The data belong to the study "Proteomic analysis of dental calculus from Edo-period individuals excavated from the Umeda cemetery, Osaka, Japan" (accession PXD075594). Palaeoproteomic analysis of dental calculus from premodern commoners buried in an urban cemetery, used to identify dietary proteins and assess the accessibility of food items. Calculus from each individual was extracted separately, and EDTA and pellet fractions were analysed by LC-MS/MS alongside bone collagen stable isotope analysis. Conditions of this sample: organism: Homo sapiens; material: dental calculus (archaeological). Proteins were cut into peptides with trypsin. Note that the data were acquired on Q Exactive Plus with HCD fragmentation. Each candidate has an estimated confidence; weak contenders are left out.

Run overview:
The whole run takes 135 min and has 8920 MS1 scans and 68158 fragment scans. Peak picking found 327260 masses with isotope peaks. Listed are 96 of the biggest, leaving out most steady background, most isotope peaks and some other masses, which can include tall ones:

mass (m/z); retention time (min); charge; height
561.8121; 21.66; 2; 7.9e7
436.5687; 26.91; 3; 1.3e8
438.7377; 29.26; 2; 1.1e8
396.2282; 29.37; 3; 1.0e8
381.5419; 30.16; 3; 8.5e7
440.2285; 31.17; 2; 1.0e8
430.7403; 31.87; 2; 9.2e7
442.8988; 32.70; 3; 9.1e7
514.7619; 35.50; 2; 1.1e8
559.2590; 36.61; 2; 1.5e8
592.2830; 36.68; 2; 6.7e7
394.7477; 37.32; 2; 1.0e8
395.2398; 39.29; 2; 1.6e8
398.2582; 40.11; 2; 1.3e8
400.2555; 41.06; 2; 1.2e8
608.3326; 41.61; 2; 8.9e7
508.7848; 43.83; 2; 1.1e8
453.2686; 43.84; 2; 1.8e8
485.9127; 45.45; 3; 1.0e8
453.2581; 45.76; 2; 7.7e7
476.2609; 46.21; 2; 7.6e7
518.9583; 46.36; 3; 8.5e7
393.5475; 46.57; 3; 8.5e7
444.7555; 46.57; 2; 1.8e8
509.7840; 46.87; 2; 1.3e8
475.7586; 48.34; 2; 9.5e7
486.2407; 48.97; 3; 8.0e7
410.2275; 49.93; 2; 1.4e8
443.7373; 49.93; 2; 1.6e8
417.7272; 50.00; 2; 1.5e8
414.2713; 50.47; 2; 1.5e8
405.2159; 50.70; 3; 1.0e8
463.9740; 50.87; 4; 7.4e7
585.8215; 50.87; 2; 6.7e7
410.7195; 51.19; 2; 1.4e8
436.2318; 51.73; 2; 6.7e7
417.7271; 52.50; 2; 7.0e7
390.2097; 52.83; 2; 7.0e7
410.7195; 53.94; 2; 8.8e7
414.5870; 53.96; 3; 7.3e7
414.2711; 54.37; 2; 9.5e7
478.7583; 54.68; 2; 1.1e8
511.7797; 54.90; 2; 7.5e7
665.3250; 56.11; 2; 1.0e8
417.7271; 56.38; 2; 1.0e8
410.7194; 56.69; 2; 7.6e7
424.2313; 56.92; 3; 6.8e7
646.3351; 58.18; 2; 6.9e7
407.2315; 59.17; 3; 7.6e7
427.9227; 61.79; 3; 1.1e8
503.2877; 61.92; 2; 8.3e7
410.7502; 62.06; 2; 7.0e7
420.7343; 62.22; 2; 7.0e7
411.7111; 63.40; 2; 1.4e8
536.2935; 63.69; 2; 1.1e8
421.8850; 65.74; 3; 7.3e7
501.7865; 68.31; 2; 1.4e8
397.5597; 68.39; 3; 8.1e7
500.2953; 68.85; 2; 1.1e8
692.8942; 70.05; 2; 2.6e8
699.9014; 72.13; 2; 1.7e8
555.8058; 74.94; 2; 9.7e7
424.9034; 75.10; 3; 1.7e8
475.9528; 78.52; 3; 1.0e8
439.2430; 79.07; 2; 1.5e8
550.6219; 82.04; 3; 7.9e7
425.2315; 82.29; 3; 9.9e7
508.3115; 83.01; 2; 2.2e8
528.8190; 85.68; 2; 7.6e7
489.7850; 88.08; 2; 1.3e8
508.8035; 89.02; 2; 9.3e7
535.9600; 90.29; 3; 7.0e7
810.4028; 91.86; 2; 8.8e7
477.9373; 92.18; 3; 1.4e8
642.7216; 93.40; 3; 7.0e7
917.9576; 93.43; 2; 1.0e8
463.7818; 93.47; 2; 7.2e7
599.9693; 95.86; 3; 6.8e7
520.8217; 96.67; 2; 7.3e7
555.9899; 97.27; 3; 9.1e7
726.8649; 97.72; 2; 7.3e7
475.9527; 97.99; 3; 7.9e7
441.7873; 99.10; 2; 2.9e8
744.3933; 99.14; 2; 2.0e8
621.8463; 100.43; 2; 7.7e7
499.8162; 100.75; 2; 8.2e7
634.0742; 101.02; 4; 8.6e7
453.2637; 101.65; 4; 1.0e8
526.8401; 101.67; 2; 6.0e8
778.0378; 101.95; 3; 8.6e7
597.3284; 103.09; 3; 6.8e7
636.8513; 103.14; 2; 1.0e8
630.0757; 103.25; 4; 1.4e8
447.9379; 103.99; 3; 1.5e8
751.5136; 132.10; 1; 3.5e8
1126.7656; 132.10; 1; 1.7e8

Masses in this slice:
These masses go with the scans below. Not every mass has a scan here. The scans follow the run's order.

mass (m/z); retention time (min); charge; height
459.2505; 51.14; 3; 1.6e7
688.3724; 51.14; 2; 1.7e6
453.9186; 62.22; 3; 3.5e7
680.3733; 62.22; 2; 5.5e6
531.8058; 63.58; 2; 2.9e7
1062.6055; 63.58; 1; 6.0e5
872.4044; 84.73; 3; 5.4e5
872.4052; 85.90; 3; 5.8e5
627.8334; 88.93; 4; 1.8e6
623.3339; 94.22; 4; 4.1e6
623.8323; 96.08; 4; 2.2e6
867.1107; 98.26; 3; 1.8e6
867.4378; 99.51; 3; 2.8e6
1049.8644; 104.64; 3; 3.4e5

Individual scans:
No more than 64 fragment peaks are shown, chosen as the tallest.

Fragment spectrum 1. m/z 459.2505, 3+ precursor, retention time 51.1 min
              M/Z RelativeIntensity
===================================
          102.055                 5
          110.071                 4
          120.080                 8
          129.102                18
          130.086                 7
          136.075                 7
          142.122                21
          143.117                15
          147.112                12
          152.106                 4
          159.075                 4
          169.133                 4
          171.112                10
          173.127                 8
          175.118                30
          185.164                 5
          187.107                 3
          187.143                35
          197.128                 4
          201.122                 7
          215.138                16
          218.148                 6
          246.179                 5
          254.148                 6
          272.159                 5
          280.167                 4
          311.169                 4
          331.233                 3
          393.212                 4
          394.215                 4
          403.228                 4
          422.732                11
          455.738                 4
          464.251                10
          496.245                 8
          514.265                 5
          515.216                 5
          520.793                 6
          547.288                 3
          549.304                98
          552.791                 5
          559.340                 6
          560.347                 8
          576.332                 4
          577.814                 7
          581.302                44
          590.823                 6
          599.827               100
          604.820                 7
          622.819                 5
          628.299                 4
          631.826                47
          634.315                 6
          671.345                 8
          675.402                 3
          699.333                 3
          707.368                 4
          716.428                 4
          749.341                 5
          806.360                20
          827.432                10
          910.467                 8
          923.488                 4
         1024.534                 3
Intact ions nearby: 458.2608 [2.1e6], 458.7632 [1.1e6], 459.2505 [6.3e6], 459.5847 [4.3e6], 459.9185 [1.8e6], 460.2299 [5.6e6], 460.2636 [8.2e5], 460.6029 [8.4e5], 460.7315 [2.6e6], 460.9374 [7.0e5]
Likeliest peptide: ITGLM(+15.99)GVERVER, firm
Fragment ions: 102.055 immonium E; 175.118 y1; 187.143 a2; 197.128 b2-H2O; 215.138 b2; 254.148 b3-H2O; 272.159 b3; 280.167 y4(2+); 403.228 y3; 422.732 y7(2+); 464.251 y8-CH4SO(2+); 496.245 y8(2+); 514.265 b5-H2O; 520.793 y9-CH4SO(2+); 549.304 y10-CH4SO(2+); 552.791 y9(2+); 581.302 y10(2+); 599.827 y11-CH4SO(2+); 622.819 y11-H2O(2+); 631.826 y11(2+); 671.345 y5-NH3; 827.432 y7-NH3

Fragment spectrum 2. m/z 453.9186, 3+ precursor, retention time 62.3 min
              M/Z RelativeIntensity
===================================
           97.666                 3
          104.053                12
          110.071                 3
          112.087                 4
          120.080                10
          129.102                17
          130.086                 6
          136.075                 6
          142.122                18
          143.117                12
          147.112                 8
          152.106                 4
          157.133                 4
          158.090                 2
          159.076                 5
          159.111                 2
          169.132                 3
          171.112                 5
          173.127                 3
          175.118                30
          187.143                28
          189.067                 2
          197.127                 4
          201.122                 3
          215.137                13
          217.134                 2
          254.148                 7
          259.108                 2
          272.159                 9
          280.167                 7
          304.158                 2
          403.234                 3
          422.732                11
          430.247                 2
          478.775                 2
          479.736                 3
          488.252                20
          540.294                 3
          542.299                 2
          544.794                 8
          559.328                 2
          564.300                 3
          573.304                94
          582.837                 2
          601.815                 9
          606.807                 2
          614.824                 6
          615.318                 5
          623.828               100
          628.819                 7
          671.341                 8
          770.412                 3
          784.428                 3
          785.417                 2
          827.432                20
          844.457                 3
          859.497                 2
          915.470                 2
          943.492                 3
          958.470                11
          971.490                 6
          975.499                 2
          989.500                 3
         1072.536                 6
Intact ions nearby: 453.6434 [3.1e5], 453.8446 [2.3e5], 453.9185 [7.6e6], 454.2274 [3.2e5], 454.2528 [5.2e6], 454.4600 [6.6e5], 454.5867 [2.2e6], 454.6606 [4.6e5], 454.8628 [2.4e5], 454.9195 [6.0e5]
Relative to scan 1, this peptide measures about 16.00 Da lighter. Recurring here: that scan's b2, b3, y1, y4(2+) and y7(2+). Shifted by that mass, divided by the ion's charge: scan 1's y8(2+) to 488.252, y9(2+) to 544.794, y11(2+) to 623.828.
Likeliest peptide: ITGLMGVERVER, firm
Fragment ions: 104.053 immonium M; 112.087 immonium R-NH3; 143.117 int. GL-CO; 158.090 y1-NH3; 159.076 int. TG; 171.112 int. GL; 175.118 y1; 187.143 a2; 189.067 int. MG; 197.127 b2-H2O; 215.137 b2; 254.148 b3-H2O; 272.159 b3; 280.167 y4(2+); 304.158 y2; 422.732 y7(2+); 479.736 y8-NH3(2+); 488.252 y8(2+); 542.299 y4-NH3; 544.794 y9(2+); 559.328 y4; 564.300 y10-H2O(2+); 573.304 b6; 614.824 y11-H2O(2+); 615.318 y11-NH3(2+); 623.828 y11(2+); 671.341 y5-NH3; 770.412 y6-NH3; 827.432 y7-NH3; 844.457 y7; 958.470 y8-NH3; 975.499 y8

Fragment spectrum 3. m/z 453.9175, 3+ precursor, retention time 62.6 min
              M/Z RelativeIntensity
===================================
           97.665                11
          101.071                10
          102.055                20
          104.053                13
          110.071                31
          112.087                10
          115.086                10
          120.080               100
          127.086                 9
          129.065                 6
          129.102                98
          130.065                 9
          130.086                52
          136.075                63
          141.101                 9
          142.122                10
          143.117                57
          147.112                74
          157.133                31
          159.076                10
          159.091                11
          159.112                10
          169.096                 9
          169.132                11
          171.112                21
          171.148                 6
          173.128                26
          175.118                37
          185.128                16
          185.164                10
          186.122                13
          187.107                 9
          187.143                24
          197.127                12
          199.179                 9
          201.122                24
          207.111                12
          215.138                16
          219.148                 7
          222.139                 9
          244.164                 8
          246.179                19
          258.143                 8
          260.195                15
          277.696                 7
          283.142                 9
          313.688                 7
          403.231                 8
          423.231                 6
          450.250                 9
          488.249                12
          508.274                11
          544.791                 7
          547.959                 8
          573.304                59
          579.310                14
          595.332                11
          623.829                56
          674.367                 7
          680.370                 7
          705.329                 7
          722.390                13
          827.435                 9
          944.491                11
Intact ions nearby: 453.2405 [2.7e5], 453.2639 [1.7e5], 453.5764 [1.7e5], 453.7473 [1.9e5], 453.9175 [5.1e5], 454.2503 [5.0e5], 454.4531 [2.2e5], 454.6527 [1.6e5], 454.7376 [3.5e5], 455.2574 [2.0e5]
The same precursor as scan 2 and at about the same time. The peaks in common include scan 2's b2, b6, y1, y8(2+), y9(2+) and y11(2+).
Likeliest peptide: ITGLMGVERVER, firm
Fragment ions: 102.055 immonium E; 104.053 immonium M; 112.087 immonium R-NH3; 175.118 y1; 187.143 a2; 197.127 b2-H2O; 215.138 b2; 244.164 a3; 403.231 y3; 488.249 y8(2+); 544.791 y9(2+); 573.304 b6; 623.829 y11(2+); 680.370 p(2+); 827.435 y7-NH3

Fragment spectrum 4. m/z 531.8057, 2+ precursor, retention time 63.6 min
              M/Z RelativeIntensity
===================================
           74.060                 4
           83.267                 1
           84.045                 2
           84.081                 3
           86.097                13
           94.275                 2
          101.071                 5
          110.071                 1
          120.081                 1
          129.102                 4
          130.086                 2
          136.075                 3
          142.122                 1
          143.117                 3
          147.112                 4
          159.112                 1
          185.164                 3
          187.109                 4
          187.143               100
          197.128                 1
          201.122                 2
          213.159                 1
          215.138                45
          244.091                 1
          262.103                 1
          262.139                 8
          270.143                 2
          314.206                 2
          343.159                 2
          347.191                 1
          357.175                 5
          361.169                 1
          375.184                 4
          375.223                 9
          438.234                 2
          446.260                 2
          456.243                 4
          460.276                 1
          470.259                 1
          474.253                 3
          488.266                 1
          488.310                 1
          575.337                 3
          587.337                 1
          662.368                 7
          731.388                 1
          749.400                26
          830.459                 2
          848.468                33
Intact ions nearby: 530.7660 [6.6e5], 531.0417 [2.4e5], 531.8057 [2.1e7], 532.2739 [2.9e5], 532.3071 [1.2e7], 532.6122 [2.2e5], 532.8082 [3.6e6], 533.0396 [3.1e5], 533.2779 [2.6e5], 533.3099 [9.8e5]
Likeliest peptide: TLVSSSIIDK, firm
Fragment ions: 74.060 a1; 84.081 immonium K-NH3; 86.097 immonium L/I; 129.102 y1-H2O; 130.086 y1-NH3; 147.112 y1; 159.112 int. VS-CO; 185.164 int. LV-CO; 187.109 int. VS; 187.143 a2; 197.128 b2-H2O; 201.122 int. SI; 213.159 int. LV; 215.138 b2; 244.091 int. SSS-H2O; 262.103 int. SSS; 262.139 y2; 314.206 b3; 361.169 int. VSSS; 375.184 int. SSSI; 375.223 y3; 460.276 a5; 470.259 b5-H2O; 488.266 b5; 488.310 y4; 575.337 y5; 662.368 y6; 731.388 y7-H2O; 749.400 y7; 830.459 y8-H2O; 848.468 y8

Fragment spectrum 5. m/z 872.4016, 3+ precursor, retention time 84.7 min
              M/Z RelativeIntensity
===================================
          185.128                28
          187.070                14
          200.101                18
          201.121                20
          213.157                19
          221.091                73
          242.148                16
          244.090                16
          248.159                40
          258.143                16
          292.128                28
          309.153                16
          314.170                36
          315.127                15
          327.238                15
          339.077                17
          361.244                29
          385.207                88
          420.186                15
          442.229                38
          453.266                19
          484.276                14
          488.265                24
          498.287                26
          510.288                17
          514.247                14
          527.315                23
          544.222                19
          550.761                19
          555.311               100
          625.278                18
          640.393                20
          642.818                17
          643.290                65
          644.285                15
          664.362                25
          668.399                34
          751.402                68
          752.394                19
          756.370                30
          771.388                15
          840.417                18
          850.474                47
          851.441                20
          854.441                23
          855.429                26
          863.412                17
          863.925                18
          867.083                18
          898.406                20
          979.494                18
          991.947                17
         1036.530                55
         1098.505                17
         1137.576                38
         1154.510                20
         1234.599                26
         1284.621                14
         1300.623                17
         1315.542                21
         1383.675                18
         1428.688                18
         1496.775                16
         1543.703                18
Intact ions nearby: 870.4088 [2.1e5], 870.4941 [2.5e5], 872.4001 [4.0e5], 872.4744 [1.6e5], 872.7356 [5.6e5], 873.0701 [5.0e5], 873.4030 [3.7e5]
Likeliest peptide: YGAQDVSVHDN(+0.98)GAYTGEVSTAMLTK, good
Fragment ions: 221.091 b2; 244.090 int. N(+0.98)GA; 248.159 y2; 292.128 b3; 315.127 int. AQD; 361.244 y3; 420.186 b4; 664.362 y6; 751.402 y7; 850.474 y8; 898.406 y17(2+); 979.494 y9; 1036.530 y10; 1098.505 y21(2+); 1137.576 y11; 1300.623 y12; 1315.542 b13; 1428.688 y14; 1543.703 y15

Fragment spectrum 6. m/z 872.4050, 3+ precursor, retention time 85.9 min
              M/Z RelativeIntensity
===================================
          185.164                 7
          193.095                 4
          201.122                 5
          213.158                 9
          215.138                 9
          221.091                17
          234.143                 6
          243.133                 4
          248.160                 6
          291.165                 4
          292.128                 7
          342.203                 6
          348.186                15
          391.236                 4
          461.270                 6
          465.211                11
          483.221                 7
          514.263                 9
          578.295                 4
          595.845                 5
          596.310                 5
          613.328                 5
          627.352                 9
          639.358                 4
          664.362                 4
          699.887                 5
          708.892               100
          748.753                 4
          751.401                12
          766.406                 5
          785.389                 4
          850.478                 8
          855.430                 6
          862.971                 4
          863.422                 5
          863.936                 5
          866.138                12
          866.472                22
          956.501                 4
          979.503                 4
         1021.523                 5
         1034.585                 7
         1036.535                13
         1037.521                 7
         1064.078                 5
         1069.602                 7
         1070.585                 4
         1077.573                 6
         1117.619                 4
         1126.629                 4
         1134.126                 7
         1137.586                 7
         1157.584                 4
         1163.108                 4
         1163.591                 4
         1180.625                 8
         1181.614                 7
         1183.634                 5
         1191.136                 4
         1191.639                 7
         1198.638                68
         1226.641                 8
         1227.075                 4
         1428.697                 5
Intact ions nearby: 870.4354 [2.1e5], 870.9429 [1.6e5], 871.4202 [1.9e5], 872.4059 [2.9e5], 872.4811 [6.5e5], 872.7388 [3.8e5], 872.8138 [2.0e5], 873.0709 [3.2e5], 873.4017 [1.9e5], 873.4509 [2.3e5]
Same precursor as scan 5. The peaks in common include that scan's y2, y6, y7, y8, y9, y10, y11 and y14.
Likeliest peptide: YGAQDVSVHDN(+0.98)GAYTGEVSTAMLTK, fair / YGAQDVSVHDNGAYTGEVSTAMLTK as its M+1 isotope, speculative
Fragment ions, taking the likeliest candidate: 193.095 a2; 221.091 b2; 248.160 y2; 292.128 b3; 664.362 y6; 751.401 y7; 850.478 y8; 979.503 y9; 1036.535 y10; 1137.586 y11; 1428.697 y14

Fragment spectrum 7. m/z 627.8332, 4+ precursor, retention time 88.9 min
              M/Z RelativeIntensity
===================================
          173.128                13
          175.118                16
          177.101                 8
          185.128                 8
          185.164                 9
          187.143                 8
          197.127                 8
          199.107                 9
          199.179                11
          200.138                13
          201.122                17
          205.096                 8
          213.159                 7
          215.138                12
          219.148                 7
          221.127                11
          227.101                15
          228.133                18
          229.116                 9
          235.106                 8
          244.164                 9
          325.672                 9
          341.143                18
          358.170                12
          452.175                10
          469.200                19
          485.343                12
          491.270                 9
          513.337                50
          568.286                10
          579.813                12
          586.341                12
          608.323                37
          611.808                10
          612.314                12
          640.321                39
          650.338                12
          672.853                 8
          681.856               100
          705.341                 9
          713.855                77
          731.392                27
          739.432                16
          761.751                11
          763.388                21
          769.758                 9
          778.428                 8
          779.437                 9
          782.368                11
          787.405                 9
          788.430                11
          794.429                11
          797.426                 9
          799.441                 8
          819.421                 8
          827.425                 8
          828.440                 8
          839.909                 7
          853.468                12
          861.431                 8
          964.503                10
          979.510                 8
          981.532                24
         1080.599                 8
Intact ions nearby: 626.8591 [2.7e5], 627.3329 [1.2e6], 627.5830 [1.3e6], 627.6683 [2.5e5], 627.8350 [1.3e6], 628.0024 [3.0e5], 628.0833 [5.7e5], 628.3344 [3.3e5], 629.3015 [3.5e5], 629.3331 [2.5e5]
Likeliest peptide: KITGLPENQVFGSGTVLDTARM(+15.99)R as its M+2 isotope, good
Fragment ions: 175.118 y1; 325.672 y5(2+); 341.143 int. PEN; 469.200 int. PENQ; 485.343 a5; 491.270 b9(2+); 513.337 b5; 579.813 y11-CH4SO(2+); 586.341 y5-CH4SO; 608.323 y12-CH4SO(2+); 611.808 y11(2+); 612.314 y11(2+) isotope; 640.321 y12(2+); 650.338 y5; 681.856 y13-CH4SO(2+); 705.341 y13-NH3(2+); 713.855 y13(2+); 731.392 y14-CH4SO(2+); 739.432 b7; 763.388 y14(2+); 827.425 y15(2+); 853.468 b8; 964.503 b9-NH3; 979.510 b19(2+); 981.532 b9; 1080.599 b10

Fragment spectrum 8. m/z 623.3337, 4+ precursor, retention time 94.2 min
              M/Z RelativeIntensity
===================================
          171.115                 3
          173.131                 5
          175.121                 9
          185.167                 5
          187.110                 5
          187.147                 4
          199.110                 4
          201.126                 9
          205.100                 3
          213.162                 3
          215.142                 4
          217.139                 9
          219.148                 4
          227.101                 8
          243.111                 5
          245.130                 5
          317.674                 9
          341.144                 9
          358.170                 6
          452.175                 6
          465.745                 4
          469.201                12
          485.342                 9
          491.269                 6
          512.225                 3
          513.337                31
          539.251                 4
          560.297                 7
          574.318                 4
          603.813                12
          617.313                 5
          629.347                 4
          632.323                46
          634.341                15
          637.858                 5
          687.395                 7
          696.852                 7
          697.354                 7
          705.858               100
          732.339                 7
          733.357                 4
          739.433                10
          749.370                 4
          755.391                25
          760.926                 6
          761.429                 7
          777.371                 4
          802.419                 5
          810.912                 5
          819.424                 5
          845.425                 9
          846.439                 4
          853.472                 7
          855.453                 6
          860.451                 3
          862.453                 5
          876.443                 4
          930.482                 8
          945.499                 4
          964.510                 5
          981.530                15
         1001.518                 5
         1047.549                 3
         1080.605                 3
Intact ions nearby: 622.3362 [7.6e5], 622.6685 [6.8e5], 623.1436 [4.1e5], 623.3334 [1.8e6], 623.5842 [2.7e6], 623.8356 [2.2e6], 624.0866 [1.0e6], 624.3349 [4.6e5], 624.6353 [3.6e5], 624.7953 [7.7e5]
Likeliest peptide: KITGLPENQVFGSGTVLDTARMR, firm
Fragment ions: 227.101 int. PE; 317.674 y5(2+); 341.144 int. PEN; 469.201 int. PENQ; 485.342 a5; 491.269 b9(2+); 513.337 b5; 560.297 y10(2+); 603.813 y11(2+); 617.313 y5-NH3; 632.323 y12(2+); 634.341 y5; 696.852 y13-H2O(2+); 697.354 y13-H2O(2+) isotope; 705.858 y13(2+); 732.339 y6-NH3; 739.433 b7; 749.370 y6; 755.391 y14(2+); 810.912 y15-NH3(2+); 819.424 y15(2+); 845.425 y7-NH3; 853.472 b8; 862.453 y7; 876.443 y16(2+); 964.510 b9-NH3; 981.530 b9; 1080.605 b10

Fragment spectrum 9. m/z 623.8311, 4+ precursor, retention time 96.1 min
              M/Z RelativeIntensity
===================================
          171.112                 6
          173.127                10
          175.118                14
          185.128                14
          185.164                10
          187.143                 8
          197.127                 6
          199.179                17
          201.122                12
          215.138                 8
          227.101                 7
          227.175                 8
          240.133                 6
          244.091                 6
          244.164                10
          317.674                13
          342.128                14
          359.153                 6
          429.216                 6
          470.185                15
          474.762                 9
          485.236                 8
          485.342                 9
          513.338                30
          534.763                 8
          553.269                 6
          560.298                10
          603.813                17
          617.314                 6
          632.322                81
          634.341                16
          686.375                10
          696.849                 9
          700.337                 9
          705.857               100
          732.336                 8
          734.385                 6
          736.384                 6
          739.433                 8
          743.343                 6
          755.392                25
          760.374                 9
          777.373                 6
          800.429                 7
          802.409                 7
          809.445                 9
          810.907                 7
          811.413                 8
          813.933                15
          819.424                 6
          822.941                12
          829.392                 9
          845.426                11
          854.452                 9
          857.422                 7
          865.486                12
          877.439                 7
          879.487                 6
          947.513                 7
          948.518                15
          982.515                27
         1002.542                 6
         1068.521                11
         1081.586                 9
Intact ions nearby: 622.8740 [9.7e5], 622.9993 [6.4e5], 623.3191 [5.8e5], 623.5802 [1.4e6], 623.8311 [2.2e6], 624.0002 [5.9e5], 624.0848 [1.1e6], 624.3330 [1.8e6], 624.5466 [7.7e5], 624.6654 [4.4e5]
Likeliest peptide: KITGLPEN(+0.98)QVFGSGTVLDTARMR as its M+1 isotope, good
Fragment ions: 171.112 int. GL; 173.127 int. TV-CO; 175.118 y1; 187.143 int. IT-CO; 197.127 int. IT-H2O; 201.122 int. TV; 215.138 int. IT; 227.101 int. PE; 244.091 int. N(+0.98)Q; 317.674 y5(2+); 342.128 int. PEN(+0.98); 470.185 int. PEN(+0.98)Q; 485.342 a5; 513.338 b5; 560.298 y10(2+); 603.813 y11(2+); 617.314 y5-NH3; 632.322 y12(2+); 634.341 y5; 696.849 y13-H2O(2+); 705.857 y13(2+); 732.336 y6-NH3; 739.433 b7; 755.392 y14(2+); 810.907 y15-NH3(2+); 811.413 y15-NH3(2+) isotope; 819.424 y15(2+); 845.426 y7-NH3; 854.452 b8; 982.515 b9; 1081.586 b10

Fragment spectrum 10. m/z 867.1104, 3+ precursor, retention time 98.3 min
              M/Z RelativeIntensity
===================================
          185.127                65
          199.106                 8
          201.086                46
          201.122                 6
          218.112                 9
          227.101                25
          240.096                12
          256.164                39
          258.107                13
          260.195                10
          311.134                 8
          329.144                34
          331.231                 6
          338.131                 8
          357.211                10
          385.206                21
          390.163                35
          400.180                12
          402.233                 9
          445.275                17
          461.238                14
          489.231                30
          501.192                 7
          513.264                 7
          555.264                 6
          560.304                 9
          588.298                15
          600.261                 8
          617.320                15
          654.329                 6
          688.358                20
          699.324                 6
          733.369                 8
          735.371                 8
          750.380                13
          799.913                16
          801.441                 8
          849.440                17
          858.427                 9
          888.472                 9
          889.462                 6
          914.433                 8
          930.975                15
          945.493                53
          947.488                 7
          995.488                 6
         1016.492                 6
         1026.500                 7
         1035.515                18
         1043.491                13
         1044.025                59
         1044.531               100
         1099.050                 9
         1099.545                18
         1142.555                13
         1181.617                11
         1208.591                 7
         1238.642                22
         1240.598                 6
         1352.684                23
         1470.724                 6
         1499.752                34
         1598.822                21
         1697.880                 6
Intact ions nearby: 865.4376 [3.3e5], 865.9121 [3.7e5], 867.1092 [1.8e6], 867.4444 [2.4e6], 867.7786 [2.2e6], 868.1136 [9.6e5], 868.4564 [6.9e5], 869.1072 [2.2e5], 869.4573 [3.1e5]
Likeliest peptide: AIAEQPEYVVFNGHVGSIAGDNALK, firm
Fragment ions: 185.127 b2; 199.106 int. PE-CO; 201.086 int. AE; 201.122 int. SI; 227.101 int. PE; 240.096 int. EQ-H2O; 256.164 b3; 258.107 int. EQ; 260.195 y2; 311.134 int. AEQ-H2O; 329.144 int. AEQ; 331.231 y3; 357.211 a4; 385.206 b4; 390.163 int. PEY; 445.275 y4; 489.231 int. PEYV; 513.264 b5; 560.304 y5; 588.298 int. PEYVV; 617.320 y6; 688.358 y7; 735.371 int. PEYVVF; 750.380 y15(2+); 799.913 y16(2+); 801.441 y8; 849.440 y17(2+); 888.472 y9; 930.975 y18(2+); 945.493 y10; 1035.515 y20-NH3(2+); 1044.025 y20(2+); 1044.531 y20(2+) isotope; 1099.050 y21-H2O(2+); 1099.545 y21-NH3(2+); 1181.617 y12; 1238.642 y13; 1352.684 y14; 1499.752 y15; 1598.822 y16; 1697.880 y17

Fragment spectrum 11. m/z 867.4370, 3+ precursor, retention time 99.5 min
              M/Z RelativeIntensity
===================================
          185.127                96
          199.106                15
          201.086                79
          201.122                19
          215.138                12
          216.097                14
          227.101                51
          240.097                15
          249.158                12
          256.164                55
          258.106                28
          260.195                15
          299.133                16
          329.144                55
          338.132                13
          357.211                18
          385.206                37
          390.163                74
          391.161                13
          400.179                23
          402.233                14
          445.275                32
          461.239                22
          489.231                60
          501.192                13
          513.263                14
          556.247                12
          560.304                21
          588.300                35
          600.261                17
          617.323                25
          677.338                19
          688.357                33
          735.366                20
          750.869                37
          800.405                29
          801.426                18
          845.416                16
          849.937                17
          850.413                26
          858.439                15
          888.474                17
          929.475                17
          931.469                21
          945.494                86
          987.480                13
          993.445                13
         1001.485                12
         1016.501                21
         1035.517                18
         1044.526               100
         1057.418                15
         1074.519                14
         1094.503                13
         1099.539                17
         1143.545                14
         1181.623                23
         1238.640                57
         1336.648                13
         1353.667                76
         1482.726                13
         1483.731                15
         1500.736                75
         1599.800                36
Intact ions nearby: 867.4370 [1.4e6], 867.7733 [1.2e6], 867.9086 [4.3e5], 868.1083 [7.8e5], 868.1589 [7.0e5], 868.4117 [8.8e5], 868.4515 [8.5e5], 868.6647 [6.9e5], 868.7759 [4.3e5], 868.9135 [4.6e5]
Compared with scan 10, this peptide measures about 0.98 Da heavier. The peaks in common include scan 10's y4, y5, y6, y7, y9, y10, y12 and y13. Shifted by that mass, divided by the ion's charge: that scan's y14 to 1353.667, y15 to 1500.736, y15(2+) to 750.869, y16 to 1599.800, y16(2+) to 800.405.
Likeliest peptide: AIAEQPEYVVFN(+0.98)GHVGSIAGDNALK, firm
Fragment ions: 185.127 b2; 199.106 int. PE-CO; 201.086 int. AE; 201.122 int. SI; 227.101 int. PE; 240.097 int. EQ-H2O; 256.164 b3; 258.106 int. EQ; 260.195 y2; 329.144 int. AEQ; 357.211 a4; 385.206 b4; 390.163 int. PEY; 445.275 y4; 461.239 int. VVFN(+0.98); 489.231 int. PEYV; 513.263 b5; 560.304 y5; 588.300 int. PEYVV; 617.323 y6; 677.338 y14(2+); 688.357 y7; 735.366 int. PEYVVF; 750.869 y15(2+); 800.405 y16(2+); 849.937 y17(2+); 888.474 y9; 931.469 y18(2+); 945.494 y10; 987.480 y19-NH3(2+); 1001.485 b9; 1035.517 y20-H2O(2+); 1044.526 y20(2+); 1099.539 y21-H2O(2+); 1181.623 y12; 1238.640 y13; 1336.648 y14-NH3; 1353.667 y14; 1482.726 y15-H2O; 1483.731 y15-H2O isotope; 1500.736 y15; 1599.800 y16

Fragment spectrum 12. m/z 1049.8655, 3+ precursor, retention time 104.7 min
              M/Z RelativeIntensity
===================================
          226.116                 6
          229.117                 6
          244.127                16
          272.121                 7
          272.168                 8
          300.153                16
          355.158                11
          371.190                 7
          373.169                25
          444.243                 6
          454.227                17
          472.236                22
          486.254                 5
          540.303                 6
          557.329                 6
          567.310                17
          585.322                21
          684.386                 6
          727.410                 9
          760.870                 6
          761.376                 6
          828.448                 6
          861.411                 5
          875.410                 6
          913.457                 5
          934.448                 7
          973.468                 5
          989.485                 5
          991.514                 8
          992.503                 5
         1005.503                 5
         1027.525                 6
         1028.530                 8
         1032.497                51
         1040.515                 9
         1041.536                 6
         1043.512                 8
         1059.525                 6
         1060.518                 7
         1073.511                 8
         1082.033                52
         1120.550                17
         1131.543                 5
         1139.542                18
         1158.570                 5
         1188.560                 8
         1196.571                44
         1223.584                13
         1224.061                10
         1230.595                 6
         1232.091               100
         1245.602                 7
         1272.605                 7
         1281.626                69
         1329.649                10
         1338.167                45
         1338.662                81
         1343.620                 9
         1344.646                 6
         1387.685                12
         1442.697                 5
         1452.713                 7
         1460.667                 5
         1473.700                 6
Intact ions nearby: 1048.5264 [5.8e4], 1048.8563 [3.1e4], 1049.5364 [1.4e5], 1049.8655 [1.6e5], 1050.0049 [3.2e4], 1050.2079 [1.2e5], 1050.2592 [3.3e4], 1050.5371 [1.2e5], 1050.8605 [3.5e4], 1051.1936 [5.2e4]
Likeliest peptide: TAAEVLVANDVPVFAEREDEYTPTPAVSR as its M+1 isotope, firm
Fragment ions: 226.116 b3-H2O; 229.117 int. EV; 244.127 b3; 272.121 int. AAE; 300.153 int. AEV; 355.158 b4-H2O; 371.190 int. AAEV; 373.169 b4; 444.243 a5; 454.227 b5-H2O; 472.236 b5; 557.329 a6; 567.310 b6-H2O; 585.322 b6; 684.386 b7; 727.410 y7; 760.870 y13(2+); 761.376 y13(2+) isotope; 828.448 y8; 934.448 y16(2+); 991.514 y9; 1005.503 b19-NH3(2+); 1032.497 y18(2+); 1043.512 p-H2O(3+); 1073.511 y19-NH3(2+); 1082.033 y19(2+); 1120.550 y10; 1139.542 y20(2+); 1196.571 y21(2+); 1223.584 y22-NH3(2+); 1232.091 y22(2+); 1272.605 y23-H2O(2+); 1281.626 y23(2+); 1329.649 y24-NH3(2+); 1338.167 y24(2+); 1338.662 y24(2+) isotope; 1387.685 y25(2+)

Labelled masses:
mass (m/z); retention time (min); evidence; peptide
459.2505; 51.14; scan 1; ITGLM(+15.99)GVERVER
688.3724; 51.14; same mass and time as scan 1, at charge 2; ITGLM(+15.99)GVERVER
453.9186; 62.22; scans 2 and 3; ITGLMGVERVER
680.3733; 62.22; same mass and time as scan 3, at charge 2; ITGLMGVERVER
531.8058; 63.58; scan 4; TLVSSSIIDK
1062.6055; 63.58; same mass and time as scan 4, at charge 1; TLVSSSIIDK
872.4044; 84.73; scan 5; YGAQDVSVHDN(+0.98)GAYTGEVSTAMLTK
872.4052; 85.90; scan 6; YGAQDVSVHDN(+0.98)GAYTGEVSTAMLTK (uncertain)
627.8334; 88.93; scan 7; KITGLPENQVFGSGTVLDTARM(+15.99)R as its M+2 isotope
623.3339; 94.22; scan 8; KITGLPENQVFGSGTVLDTARMR
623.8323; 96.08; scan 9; KITGLPEN(+0.98)QVFGSGTVLDTARMR as its M+1 isotope
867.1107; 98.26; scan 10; AIAEQPEYVVFNGHVGSIAGDNALK
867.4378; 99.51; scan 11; AIAEQPEYVVFN(+0.98)GHVGSIAGDNALK
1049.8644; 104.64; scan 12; TAAEVLVANDVPVFAEREDEYTPTPAVSR as its M+1 isotope